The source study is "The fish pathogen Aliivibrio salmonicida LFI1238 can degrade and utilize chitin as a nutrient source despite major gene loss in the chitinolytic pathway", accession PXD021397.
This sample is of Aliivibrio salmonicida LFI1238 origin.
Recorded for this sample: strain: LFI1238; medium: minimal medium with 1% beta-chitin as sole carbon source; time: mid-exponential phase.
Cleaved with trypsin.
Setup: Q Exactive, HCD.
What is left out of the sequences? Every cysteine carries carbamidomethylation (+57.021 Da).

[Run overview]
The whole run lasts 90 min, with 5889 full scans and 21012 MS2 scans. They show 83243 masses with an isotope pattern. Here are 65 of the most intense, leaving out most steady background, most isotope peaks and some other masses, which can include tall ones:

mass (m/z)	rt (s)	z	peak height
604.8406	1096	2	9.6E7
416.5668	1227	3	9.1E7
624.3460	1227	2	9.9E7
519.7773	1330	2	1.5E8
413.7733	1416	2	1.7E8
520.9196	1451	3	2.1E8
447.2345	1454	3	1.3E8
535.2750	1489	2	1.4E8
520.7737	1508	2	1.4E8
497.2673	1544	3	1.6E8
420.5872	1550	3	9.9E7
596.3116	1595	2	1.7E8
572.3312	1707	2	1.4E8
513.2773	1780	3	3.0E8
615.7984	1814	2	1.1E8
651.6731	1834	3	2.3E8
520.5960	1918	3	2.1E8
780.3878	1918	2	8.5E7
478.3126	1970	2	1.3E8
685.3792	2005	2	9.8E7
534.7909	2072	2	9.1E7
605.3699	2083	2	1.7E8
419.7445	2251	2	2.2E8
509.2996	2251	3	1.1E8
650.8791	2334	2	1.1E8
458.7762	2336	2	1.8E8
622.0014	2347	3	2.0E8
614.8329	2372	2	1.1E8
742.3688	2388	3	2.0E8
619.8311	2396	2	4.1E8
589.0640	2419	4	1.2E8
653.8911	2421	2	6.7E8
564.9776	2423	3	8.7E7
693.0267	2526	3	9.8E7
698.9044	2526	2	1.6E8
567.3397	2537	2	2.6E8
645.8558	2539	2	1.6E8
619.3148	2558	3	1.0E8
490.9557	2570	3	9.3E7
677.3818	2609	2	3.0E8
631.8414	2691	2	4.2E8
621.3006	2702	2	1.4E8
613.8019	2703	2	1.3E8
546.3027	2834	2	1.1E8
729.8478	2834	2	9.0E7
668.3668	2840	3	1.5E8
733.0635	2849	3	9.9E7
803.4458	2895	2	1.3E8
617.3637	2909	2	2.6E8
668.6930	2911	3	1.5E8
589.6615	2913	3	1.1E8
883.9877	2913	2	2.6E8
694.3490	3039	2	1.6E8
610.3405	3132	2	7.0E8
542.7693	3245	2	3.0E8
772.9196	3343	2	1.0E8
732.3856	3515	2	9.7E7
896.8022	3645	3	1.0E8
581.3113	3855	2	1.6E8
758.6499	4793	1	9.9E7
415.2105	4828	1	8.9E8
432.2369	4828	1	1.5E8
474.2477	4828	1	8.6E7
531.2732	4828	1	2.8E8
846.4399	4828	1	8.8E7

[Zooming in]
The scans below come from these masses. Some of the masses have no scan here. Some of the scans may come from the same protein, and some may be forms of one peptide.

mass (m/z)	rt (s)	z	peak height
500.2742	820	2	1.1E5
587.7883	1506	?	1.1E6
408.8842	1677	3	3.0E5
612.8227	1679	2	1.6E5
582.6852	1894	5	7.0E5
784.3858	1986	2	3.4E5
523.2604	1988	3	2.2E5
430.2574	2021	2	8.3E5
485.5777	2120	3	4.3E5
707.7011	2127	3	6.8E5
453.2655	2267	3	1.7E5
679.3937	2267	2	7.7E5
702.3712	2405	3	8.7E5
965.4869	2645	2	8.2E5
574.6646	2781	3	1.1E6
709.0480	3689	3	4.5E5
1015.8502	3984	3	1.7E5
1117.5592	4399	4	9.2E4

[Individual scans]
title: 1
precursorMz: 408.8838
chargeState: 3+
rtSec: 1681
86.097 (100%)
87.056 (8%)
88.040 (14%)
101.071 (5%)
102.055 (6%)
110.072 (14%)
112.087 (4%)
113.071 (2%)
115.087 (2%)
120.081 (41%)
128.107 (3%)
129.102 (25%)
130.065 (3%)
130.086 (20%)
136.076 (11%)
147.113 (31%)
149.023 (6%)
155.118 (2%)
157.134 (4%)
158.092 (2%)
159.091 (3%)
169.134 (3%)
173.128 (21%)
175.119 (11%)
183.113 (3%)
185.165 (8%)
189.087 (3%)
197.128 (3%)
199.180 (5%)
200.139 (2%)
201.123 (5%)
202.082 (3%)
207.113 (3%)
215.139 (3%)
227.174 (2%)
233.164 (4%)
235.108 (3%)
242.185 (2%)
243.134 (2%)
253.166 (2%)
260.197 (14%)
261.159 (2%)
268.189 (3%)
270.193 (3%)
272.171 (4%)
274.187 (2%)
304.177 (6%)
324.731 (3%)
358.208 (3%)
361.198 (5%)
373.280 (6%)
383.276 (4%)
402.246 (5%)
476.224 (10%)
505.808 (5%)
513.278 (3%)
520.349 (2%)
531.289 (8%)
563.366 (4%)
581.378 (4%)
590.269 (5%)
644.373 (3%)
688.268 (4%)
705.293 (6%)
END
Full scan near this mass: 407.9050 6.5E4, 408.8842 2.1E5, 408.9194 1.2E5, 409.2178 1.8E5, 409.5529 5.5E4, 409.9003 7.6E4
Matches: {"RFGDNDFILK": "near certain"}
Source protein: Calcineurin-like phosphoesterase (VSAL_p840_64, B6ET35)
Ions assigned: 86.097 (immonium L/I); 87.056 (immonium N); 88.040 (immonium D); 112.087 (immonium R-17); 120.081 (immonium F); 129.102 (y1-18); 130.086 (y1-17); 147.113 (y1); 199.180 (int IL-28); 227.174 (int IL); 233.164 (int FI-28); 242.185 (y2-18); 260.197 (y2); 261.159 (int FI); 304.177 (b2); 361.198 (b3); 373.280 (y3); 476.224 (b4); 520.349 (y4); 590.269 (b5); 688.268 (b6-17); 705.293 (b6)
Another precursor seems to contribute: LRLPTLEQVR (3+, m/z 408.92): 175.119 (y1); 270.193 (b2); 274.187 (y2); 383.276 (b3); 402.246 (y3); 531.289 (y4); 581.378 (b5); 644.373 (y5)

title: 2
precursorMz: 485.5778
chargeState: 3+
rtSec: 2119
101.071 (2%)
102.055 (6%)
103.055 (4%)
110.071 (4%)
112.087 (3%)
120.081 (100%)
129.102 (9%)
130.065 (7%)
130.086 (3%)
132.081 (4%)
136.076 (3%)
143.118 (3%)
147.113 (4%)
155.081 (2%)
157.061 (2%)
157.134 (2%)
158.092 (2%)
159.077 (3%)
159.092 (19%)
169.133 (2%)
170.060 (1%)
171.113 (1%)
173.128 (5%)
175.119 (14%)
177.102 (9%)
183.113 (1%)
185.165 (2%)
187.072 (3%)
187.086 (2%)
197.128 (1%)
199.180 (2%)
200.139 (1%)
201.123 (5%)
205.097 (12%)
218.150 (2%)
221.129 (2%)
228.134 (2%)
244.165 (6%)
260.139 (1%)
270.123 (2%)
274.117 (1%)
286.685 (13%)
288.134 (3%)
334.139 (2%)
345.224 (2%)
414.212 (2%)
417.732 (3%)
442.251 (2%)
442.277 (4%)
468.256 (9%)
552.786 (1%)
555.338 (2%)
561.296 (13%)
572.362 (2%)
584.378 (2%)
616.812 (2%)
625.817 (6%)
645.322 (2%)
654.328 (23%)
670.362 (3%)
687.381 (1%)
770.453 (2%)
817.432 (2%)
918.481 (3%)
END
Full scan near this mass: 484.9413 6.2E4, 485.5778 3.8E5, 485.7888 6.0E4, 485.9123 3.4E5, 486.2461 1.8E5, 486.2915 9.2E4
Matches: {"FGEWTFDIQRR": "near certain"}
Source protein: TorCAD operon transcriptional regulatory protein TorR (torR, B6EH88)
Ions assigned: 101.071 (immonium Q); 102.055 (immonium E); 112.087 (immonium R-17); 120.081 (immonium F); 158.092 (y1-17); 159.077 (int GE-28); 159.092 (immonium W); 175.119 (y1); 177.102 (a2); 187.072 (int GE); 187.086 (b2-18); 205.097 (b2); 260.139 (int WT-28); 270.123 (int WT-18); 286.685 (y4^2+); 288.134 (int WT); 334.139 (b3); 417.732 (y6^2+); 442.251 (y3-17); 468.256 (y7^2+); 552.786 (y8-17^2+); 555.338 (y4-17); 561.296 (y8^2+); 572.362 (y4); 616.812 (y9-18^2+); 625.817 (y9^2+); 645.322 (y10-18^2+); 654.328 (y10^2+); 670.362 (y5-17); 817.432 (y6-17); 918.481 (y7-17)

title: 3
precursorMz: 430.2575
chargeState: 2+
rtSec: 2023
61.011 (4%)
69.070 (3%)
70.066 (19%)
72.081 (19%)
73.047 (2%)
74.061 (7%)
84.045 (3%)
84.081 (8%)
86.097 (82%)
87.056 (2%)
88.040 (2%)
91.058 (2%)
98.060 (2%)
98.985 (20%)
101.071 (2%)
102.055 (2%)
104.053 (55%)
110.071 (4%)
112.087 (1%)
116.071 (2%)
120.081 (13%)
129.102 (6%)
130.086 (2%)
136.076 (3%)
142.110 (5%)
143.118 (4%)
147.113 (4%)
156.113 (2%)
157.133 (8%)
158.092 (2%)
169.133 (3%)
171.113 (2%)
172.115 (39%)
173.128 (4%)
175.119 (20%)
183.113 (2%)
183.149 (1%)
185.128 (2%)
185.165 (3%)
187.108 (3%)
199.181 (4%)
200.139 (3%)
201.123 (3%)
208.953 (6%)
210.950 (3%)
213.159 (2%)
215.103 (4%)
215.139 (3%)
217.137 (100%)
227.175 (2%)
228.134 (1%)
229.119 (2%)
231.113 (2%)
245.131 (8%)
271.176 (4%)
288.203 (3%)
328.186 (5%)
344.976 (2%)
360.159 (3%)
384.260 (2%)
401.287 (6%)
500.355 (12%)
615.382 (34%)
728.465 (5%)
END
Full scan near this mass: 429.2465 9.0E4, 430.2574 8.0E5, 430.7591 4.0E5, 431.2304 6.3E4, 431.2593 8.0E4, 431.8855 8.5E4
Matches: {"MIDVLIR": "near certain"}
Source protein: TorCAD operon transcriptional regulatory protein TorR (torR, B6EH88)
Ions assigned: 72.081 (immonium V); 86.097 (immonium L/I); 88.040 (immonium D); 104.053 (immonium M); 112.087 (immonium R-17); 158.092 (y1-17); 175.119 (y1); 185.165 (int VL-28); 187.108 (int DV-28); 199.181 (int LI-28); 201.123 (int ID-28); 213.159 (int VL); 215.103 (int DV); 217.137 (a2); 227.175 (int LI); 229.119 (int ID); 245.131 (b2); 271.176 (y2-17); 288.203 (y2); 328.186 (int IDV); 360.159 (b3); 384.260 (y3-17); 401.287 (y3); 500.355 (y4); 615.382 (y5); 728.465 (y6)

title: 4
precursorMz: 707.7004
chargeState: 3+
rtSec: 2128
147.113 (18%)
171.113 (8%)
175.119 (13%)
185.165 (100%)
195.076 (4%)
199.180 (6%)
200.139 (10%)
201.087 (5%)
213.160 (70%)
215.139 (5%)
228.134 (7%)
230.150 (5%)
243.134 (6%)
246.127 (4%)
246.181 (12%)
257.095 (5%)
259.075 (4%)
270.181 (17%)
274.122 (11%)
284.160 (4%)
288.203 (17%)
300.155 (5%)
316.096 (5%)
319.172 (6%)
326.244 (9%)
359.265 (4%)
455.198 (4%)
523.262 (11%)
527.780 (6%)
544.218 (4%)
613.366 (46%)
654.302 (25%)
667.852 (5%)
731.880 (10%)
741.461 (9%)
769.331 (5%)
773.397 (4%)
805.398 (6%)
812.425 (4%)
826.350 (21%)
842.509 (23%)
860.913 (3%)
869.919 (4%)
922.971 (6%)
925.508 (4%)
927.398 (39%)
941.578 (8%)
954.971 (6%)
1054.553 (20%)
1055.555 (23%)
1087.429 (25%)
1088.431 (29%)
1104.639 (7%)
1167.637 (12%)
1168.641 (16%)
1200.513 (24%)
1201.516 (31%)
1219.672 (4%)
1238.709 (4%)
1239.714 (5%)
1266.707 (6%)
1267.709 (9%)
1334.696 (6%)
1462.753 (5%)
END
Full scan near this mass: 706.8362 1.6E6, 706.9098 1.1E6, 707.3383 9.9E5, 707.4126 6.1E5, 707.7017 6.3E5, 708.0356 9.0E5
Matches: {"IVGLEM(+15.99)GADDYVTKPVELR": "near certain"}
Source protein: TorCAD operon transcriptional regulatory protein TorR (torR, B6EH88)
Ions assigned: 171.113 (int GL); 175.119 (y1); 185.165 (a2); 213.160 (b2); 215.139 (int LE-28); 230.150 (int TK); 243.134 (int LE); 270.181 (b3); 288.203 (y2); 300.155 (int GLE); 613.366 (y5); 667.852 (y11^2+); 731.880 (y13^2+); 741.461 (y6); 773.397 (y14-64^2+); 805.398 (y14^2+); 842.509 (y7); 860.913 (y15-18^2+); 869.919 (y15^2+); 922.971 (y17-64^2+); 941.578 (y8); 954.971 (y17^2+); 1104.639 (y9); 1219.672 (y10); 1334.696 (y11); 1462.753 (y13)
Another precursor seems to contribute: VILCTGDMGFGSR (2+, m/z 706.84): 319.172 (y3); 326.244 (b3); 523.262 (y5); 654.302 (y6); 769.331 (y7); 826.350 (y8); 927.398 (y9); 1087.429 (y10); 1200.513 (y11)

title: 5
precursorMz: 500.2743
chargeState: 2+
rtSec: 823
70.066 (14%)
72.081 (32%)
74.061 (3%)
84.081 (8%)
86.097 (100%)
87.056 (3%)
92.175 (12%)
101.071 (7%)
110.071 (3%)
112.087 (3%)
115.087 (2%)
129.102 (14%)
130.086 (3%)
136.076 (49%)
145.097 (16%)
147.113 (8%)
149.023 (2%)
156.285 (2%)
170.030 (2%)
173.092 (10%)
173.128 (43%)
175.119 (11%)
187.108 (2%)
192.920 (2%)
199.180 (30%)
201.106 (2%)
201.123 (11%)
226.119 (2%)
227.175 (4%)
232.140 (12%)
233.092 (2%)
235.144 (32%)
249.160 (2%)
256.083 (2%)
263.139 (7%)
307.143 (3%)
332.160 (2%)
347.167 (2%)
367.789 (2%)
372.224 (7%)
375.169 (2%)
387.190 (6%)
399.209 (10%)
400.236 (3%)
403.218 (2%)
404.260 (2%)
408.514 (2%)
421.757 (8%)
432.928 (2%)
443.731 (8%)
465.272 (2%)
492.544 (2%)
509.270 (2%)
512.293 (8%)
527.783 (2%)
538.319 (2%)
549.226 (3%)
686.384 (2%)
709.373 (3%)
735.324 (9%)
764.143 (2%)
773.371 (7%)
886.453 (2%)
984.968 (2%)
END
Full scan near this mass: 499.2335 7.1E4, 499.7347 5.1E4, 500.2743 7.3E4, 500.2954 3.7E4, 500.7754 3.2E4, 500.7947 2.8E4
Matches: {"ILNM(+15.99)ISHR": "near certain"}
Source protein: TorCAD operon transcriptional regulatory protein TorR (torR, B6EH88)
Ions assigned: 86.097 (immonium L/I); 87.056 (immonium N); 110.071 (immonium H); 112.087 (immonium R-17); 175.119 (y1); 199.180 (a2); 227.175 (b2); 375.169 (int LNM(+15.99)); 387.190 (y6^2+); 399.209 (y3); 443.731 (y7^2+); 512.293 (y4); 709.373 (y6-64); 773.371 (y6); 886.453 (y7)

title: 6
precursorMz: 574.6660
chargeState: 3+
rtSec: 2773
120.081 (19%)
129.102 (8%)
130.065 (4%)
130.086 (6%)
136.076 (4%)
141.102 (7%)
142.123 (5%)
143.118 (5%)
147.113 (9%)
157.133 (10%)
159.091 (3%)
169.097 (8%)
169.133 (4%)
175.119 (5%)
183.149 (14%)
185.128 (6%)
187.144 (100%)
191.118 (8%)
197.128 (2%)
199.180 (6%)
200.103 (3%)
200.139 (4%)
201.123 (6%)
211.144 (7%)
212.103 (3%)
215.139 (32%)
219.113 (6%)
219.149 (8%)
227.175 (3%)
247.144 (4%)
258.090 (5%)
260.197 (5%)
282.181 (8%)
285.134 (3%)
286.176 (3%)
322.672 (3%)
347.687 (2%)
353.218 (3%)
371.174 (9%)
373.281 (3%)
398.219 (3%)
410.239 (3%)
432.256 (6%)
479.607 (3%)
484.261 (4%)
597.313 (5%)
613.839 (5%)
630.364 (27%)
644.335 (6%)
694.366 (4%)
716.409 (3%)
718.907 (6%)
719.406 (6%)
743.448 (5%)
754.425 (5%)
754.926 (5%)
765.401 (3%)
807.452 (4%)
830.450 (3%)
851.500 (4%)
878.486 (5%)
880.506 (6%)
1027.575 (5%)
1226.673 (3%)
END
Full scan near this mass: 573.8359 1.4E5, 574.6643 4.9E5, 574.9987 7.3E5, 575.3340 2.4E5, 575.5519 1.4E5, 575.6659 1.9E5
Matches: {"TIAPIAQFHIPCLIK": "near certain"}
Source protein: Bifunctional aspartokinase/homoserine dehydrogenase (thrA, B6EKY8)
Ions assigned: 120.081 (immonium F); 129.102 (y1-18); 130.086 (y1-17); 141.102 (int AP-28); 147.113 (y1); 157.133 (int IA-28); 169.097 (int AP); 183.149 (int PI-28); 185.128 (int IA); 187.144 (y3^2+); 197.128 (b2-18); 199.180 (int LI-28); 200.103 (int AQ); 211.144 (int PI); 215.139 (b2); 227.175 (int LI); 258.090 (int PC); 260.197 (y2); 282.181 (int IAP); 285.134 (int FH); 286.176 (b3); 353.218 (int APIA); 371.174 (int IPC); 373.281 (y3); 398.219 (int FHI); 410.239 (int PIAQ); 479.607 (y12^3+); 484.261 (int IPCL); 613.839 (y10^2+); 630.364 (y5); 694.366 (int PIAQFH); 718.907 (y12^2+); 719.406 (y12^2+ iso1); 743.448 (y6); 754.425 (y13^2+); 754.926 (y13^2+ iso1); 880.506 (y7); 1027.575 (y8); 1226.673 (y10)

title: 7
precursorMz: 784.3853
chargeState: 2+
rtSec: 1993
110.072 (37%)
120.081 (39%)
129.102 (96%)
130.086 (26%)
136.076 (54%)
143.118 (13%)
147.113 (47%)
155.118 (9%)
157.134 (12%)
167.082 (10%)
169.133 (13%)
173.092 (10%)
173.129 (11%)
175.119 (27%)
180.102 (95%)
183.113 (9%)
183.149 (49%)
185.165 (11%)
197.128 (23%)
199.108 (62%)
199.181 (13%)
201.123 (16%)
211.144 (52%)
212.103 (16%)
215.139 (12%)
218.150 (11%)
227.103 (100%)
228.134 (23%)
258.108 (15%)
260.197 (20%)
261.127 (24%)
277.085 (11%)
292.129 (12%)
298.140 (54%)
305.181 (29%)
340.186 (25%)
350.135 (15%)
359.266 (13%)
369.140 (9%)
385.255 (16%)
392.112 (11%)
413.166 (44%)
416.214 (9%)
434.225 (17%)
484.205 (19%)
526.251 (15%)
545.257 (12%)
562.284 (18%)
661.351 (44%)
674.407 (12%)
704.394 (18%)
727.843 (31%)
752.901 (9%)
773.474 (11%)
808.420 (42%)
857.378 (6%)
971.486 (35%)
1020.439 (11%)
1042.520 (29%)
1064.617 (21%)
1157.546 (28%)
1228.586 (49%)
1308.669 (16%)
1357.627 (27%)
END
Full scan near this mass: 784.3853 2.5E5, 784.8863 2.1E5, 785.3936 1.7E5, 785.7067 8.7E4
Matches: {"LPEADAYFVQESAK": "near certain"}
Source protein: Bifunctional aspartokinase/homoserine dehydrogenase (thrA, B6EKY8)
Ions assigned: 120.081 (immonium F); 129.102 (y1-18); 130.086 (y1-17); 136.076 (immonium Y); 147.113 (y1); 183.149 (a2); 199.108 (int PE-28); 201.123 (y2-17); 211.144 (b2); 218.150 (y2); 227.103 (int PE); 228.134 (int VQ); 258.108 (int QE); 298.140 (int PEA); 305.181 (y3); 340.186 (b3); 350.135 (int DAY); 413.166 (int PEAD); 416.214 (y4-18); 434.225 (y4); 484.205 (int PEADA); 526.251 (b5); 545.257 (y5-17); 562.284 (y5); 661.351 (y6); 727.843 (y13^2+); 808.420 (y7); 971.486 (y8); 1042.520 (y9); 1157.546 (y10); 1228.586 (y11); 1357.627 (y12)

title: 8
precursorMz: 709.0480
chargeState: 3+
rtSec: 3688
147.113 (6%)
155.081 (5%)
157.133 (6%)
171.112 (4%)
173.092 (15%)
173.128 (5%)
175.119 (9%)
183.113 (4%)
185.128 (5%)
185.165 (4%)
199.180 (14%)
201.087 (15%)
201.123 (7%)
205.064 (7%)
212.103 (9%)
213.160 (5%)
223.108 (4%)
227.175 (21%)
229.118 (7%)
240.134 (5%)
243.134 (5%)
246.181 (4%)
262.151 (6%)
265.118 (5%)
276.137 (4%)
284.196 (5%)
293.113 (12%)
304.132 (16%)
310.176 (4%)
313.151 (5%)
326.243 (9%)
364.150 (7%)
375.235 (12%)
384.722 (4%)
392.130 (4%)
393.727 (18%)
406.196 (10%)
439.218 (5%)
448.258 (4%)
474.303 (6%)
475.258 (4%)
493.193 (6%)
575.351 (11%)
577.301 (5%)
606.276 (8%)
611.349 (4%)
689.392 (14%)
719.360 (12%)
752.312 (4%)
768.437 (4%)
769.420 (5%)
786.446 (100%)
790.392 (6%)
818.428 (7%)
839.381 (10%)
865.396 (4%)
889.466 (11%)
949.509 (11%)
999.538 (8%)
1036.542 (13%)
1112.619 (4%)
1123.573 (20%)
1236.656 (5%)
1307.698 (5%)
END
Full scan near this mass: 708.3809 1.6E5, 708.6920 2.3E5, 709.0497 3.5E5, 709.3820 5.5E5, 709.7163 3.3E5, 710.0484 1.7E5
Matches: {"AEYELLVALSSYPNTVLSR": "very likely"}
Source protein: TorCAD operon transcriptional regulatory protein TorR (torR, B6EH88)
Ions assigned: 157.133 (int AL-28); 171.112 (int VA); 173.092 (a2); 173.128 (int LS-28); 175.119 (y1); 183.113 (int LS-18); 185.128 (int AL); 185.165 (int LV-28); 199.180 (int LL-28); 201.087 (b2); 201.123 (int LS); 212.103 (int PN); 213.160 (int LV); 227.175 (int LL); 243.134 (int EL); 262.151 (y2); 265.118 (int EY-28); 284.196 (int LVA); 293.113 (int EY); 313.151 (int PNT); 326.243 (int LLV); 364.150 (b3); 375.235 (y3); 384.722 (y7-18^2+); 393.727 (y7^2+); 406.196 (int YEL); 474.303 (y4); 475.258 (y8^2+); 493.193 (b4); 575.351 (y5); 606.276 (b5); 689.392 (y6); 719.360 (b6); 768.437 (y7-18); 769.420 (y7-17); 786.446 (y7); 818.428 (b7); 889.466 (b8); 949.509 (y8); 1036.542 (y9); 1123.573 (y10); 1236.656 (y11); 1307.698 (y12)

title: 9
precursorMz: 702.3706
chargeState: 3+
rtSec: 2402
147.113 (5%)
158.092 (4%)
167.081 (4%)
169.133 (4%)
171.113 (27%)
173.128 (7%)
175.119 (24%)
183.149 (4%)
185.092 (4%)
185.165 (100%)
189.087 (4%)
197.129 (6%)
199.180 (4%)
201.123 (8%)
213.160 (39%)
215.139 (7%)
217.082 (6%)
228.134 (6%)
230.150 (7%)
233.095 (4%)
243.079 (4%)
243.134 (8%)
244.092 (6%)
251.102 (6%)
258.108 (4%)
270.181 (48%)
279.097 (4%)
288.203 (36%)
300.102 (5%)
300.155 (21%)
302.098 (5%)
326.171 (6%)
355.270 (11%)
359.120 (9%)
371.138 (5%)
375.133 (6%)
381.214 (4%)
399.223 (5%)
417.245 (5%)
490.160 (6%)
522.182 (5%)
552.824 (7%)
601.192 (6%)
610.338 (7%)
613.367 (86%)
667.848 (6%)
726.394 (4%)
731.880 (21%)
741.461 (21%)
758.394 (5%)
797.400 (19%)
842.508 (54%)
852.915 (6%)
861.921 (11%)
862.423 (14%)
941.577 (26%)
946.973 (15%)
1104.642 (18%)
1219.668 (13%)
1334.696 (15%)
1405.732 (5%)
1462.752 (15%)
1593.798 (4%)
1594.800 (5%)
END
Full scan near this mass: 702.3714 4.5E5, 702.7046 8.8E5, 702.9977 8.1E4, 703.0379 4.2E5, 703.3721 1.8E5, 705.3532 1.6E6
Relative to scan 4, the neutral mass is about 15.99 Da lighter. Shared peaks include scan 4's y7, y8, y9, y10, y11, y11^2+, y13 and y13^2+. Shifted by that mass, divided by the ion's charge: scan 4's y14^2+ to 797.400, y15^2+ to 861.921, y17^2+ to 946.973.
Matches: {"IVGLEMGADDYVTKPVELR": "near certain"}
Source protein: TorCAD operon transcriptional regulatory protein TorR (torR, B6EH88)
Ions assigned: 158.092 (y1-17); 169.133 (int PV-28); 171.113 (int GL); 173.128 (int VT-28); 175.119 (y1); 185.165 (a2); 197.129 (int PV); 201.123 (int VT); 213.160 (b2); 215.139 (int LE-28); 230.150 (int TK); 243.134 (int LE); 244.092 (int GAD); 251.102 (int DY-28); 270.181 (b3); 279.097 (int DY); 288.203 (y2); 300.155 (int GLE); 302.098 (int ADD); 326.171 (int PVE); 359.120 (int GADD); 375.133 (int MGAD); 399.223 (int VGLE); 417.245 (y3); 552.824 (y9^2+); 610.338 (y10^2+); 613.367 (y5); 667.848 (y11^2+); 731.880 (y13^2+); 741.461 (y6); 797.400 (y14^2+); 842.508 (y7); 852.915 (y15-18^2+); 861.921 (y15^2+); 862.423 (y15^2+ iso1); 941.577 (y8); 946.973 (y17^2+); 1104.642 (y9); 1219.668 (y10); 1334.696 (y11); 1405.732 (y12); 1462.752 (y13); 1593.798 (y14); 1594.800 (y14 iso1)

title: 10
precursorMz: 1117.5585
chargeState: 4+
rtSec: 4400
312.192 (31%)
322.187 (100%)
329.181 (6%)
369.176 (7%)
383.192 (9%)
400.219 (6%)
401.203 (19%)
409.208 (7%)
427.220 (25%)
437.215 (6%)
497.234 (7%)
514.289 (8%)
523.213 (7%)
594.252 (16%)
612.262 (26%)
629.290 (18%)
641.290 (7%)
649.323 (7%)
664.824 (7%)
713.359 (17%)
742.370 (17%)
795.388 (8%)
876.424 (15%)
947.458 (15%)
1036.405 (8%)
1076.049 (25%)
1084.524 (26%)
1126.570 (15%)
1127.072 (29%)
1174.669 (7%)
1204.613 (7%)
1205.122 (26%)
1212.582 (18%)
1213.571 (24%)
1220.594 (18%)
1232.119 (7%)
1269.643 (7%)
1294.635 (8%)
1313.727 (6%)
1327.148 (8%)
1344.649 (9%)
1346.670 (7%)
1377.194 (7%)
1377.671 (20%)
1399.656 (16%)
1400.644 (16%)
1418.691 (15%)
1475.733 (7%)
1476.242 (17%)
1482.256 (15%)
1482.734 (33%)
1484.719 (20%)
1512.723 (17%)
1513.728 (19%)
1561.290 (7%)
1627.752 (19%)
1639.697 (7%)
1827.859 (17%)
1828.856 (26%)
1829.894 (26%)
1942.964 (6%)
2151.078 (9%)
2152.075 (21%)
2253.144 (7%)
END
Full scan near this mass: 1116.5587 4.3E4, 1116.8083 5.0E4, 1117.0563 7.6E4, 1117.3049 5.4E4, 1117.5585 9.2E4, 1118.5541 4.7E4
Matches: no reliable match

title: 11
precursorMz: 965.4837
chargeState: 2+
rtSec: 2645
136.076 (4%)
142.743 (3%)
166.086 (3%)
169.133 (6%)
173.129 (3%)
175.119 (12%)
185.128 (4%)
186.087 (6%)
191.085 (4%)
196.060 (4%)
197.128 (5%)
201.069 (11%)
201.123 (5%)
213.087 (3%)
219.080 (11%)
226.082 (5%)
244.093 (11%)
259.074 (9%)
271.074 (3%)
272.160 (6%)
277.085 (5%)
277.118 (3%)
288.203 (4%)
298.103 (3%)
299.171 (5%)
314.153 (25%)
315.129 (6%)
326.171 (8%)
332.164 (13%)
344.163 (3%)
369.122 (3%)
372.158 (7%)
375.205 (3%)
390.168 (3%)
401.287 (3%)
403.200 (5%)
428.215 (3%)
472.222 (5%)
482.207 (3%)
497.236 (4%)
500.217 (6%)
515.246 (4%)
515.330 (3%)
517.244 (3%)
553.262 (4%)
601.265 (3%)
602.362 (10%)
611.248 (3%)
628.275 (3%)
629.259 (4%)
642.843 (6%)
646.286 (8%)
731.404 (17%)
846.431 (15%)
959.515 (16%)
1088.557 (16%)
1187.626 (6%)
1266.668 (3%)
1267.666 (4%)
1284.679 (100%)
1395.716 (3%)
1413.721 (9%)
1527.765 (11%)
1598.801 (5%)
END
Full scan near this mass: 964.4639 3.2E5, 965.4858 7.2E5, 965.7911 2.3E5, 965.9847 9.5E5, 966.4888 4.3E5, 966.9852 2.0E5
Matches: {"MSLANEPVELDESNLIR": "near certain"}
Source protein: TorCAD operon transcriptional regulatory protein TorR (torR, B6EH88)
Ions assigned: 169.133 (int PV-28); 173.129 (int SL-28); 175.119 (y1); 185.128 (int LA); 186.087 (int AN); 191.085 (a2); 197.128 (int PV); 201.069 (b2-18); 201.123 (int SL); 219.080 (b2); 226.082 (int NE-18); 244.093 (int NE); 272.160 (int SLA); 288.203 (y2); 299.171 (int LAN); 314.153 (b3-18); 315.129 (int ANE); 326.171 (int EPV); 332.164 (b3); 375.205 (a4); 401.287 (y3); 403.200 (b4); 428.215 (int LANE); 500.217 (b5-17); 515.330 (y4); 517.244 (b5); 602.362 (y5); 628.275 (b6-18); 629.259 (b6-17); 642.843 (y11^2+); 646.286 (b6); 731.404 (y6); 846.431 (y7); 959.515 (y8); 1088.557 (y9); 1187.626 (y10); 1266.668 (y11-18); 1267.666 (y11-18 iso1); 1284.679 (y11); 1395.716 (y12-18); 1413.721 (y12); 1527.765 (y13); 1598.801 (y14)

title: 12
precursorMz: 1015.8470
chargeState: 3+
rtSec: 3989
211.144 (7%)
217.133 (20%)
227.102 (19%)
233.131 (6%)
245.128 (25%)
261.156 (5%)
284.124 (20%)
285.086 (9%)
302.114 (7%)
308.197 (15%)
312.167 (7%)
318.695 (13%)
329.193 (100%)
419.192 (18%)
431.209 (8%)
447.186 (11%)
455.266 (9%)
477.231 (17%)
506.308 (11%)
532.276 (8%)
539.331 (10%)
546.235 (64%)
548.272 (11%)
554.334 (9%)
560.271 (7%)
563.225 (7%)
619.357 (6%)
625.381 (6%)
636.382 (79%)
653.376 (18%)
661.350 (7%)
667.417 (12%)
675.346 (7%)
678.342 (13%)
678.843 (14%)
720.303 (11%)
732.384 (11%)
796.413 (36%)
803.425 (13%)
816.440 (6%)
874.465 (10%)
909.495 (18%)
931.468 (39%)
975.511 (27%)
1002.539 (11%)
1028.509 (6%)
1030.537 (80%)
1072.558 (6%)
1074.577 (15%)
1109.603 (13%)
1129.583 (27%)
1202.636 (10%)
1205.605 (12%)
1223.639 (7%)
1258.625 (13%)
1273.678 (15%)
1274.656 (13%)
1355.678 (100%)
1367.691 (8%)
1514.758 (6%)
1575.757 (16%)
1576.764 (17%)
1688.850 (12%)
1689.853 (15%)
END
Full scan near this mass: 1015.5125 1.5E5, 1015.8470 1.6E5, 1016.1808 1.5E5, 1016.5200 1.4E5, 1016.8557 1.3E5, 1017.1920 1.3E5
Matches: {"ALLAHFYDVPFWDIPEGYLCPPIPGR picked at isotope +2": "near certain"}
Source protein: Ribosomal RNA large subunit methyltransferase F (rlmF, B6EQ07)
Ions assigned: 211.144 (int IP); 217.133 (int PF-28); 227.102 (int PE); 245.128 (int PF); 284.124 (int PEG); 302.114 (int WD); 308.197 (int PPI); 312.167 (y3-17); 318.695 (y6^2+); 329.193 (y3); 431.209 (int PFW); 447.186 (int PEGY); 506.308 (b5); 539.331 (y5); 546.235 (int PFWD); 560.271 (int PEGYL); 563.225 (int HFYD); 619.357 (y6-17); 625.381 (a6); 636.382 (y6); 653.376 (b6); 678.342 (y12^2+); 678.843 (y12^2+ iso1); 720.303 (int PEGYLC); 796.413 (y7); 816.440 (b7); 909.495 (y8); 931.468 (b8); 1002.539 (a9); 1030.537 (b9); 1072.558 (y9); 1129.583 (y10); 1258.625 (y11); 1274.656 (b11); 1355.678 (y12); 1575.757 (b13); 1576.764 (b13 iso1); 1688.850 (b14); 1689.853 (b14 iso1)

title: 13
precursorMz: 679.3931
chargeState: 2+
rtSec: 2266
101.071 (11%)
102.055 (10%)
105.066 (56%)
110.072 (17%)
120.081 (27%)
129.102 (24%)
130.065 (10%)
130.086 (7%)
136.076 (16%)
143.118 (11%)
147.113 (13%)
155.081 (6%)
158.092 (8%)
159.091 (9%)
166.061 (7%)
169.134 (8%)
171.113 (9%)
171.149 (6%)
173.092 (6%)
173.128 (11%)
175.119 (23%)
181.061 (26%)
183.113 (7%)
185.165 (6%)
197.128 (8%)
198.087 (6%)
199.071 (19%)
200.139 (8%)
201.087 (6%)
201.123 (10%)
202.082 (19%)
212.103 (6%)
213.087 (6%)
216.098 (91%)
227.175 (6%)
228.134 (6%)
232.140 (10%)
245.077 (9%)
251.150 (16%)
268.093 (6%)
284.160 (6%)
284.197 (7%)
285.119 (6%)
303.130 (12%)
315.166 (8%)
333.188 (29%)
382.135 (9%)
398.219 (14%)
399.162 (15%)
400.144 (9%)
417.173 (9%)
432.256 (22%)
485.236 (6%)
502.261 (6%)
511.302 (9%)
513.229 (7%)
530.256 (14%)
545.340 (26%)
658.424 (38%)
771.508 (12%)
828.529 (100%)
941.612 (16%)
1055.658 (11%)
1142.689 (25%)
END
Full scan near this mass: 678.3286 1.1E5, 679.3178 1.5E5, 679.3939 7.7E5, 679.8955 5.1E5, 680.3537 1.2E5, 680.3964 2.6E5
Matches: {"SQSNIGIILVTGR": "near certain"}
Source protein: TorCAD operon transcriptional regulatory protein TorR (torR, B6EH88)
Ions assigned: 101.071 (immonium Q); 143.118 (int IG-28); 158.092 (y1-17); 171.113 (int IG); 173.128 (int VT-28); 175.119 (y1); 183.113 (int VT-18); 198.087 (b2-18); 199.071 (b2-17); 200.139 (int NI-28); 201.123 (int VT); 202.082 (int SN); 216.098 (b2); 227.175 (int II); 228.134 (int NI); 232.140 (y2); 284.197 (int IGI); 285.119 (b3-18); 303.130 (b3); 315.166 (int SNI); 333.188 (y3); 399.162 (b4-18); 400.144 (b4-17); 417.173 (b4); 432.256 (y4); 502.261 (a5); 513.229 (b5-17); 530.256 (b5); 545.340 (y5); 658.424 (y6); 771.508 (y7); 828.529 (y8); 941.612 (y9); 1055.658 (y10); 1142.689 (y11)

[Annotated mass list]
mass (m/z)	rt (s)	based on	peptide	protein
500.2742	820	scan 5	ILNM(+15.99)ISHR	torR
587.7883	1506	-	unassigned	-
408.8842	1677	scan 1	RFGDNDFILK	Calcineurin-like phosphoesterase (B6ET35)
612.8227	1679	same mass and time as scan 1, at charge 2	RFGDNDFILK	Calcineurin-like phosphoesterase (B6ET35)
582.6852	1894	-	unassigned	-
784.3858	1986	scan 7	LPEADAYFVQESAK	thrA
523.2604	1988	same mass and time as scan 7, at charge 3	LPEADAYFVQESAK	thrA
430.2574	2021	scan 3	MIDVLIR	torR
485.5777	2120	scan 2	FGEWTFDIQRR	torR
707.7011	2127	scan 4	IVGLEM(+15.99)GADDYVTKPVELR	torR
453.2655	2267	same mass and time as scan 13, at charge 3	SQSNIGIILVTGR	torR
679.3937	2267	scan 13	SQSNIGIILVTGR	torR
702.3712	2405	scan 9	IVGLEMGADDYVTKPVELR	torR
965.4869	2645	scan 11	MSLANEPVELDESNLIR	torR
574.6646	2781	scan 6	TIAPIAQFHIPCLIK	thrA
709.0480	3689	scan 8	AEYELLVALSSYPNTVLSR	torR
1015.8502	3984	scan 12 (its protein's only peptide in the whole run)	ALLAHFYDVPFWDIPEGYLCPPIPGR picked at isotope +2	rlmF (rests on one peptide)
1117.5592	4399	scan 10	unassigned	-

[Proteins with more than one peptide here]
- Scans 2, 3, 4, 5, 8, 9, 11 and 13: 7 peptides of TorCAD operon transcriptional regulatory protein TorR (torR, B6EH88). These scans cover residues 70-82, 89-107, 120-147, 161-179, 182-189 and 197-203 of its 232 residues.
- Scans 6 and 7: 2 peptides of Bifunctional aspartokinase/homoserine dehydrogenase (thrA, B6EKY8). These scans cover residues 269-283 and 722-735 of its 819 residues.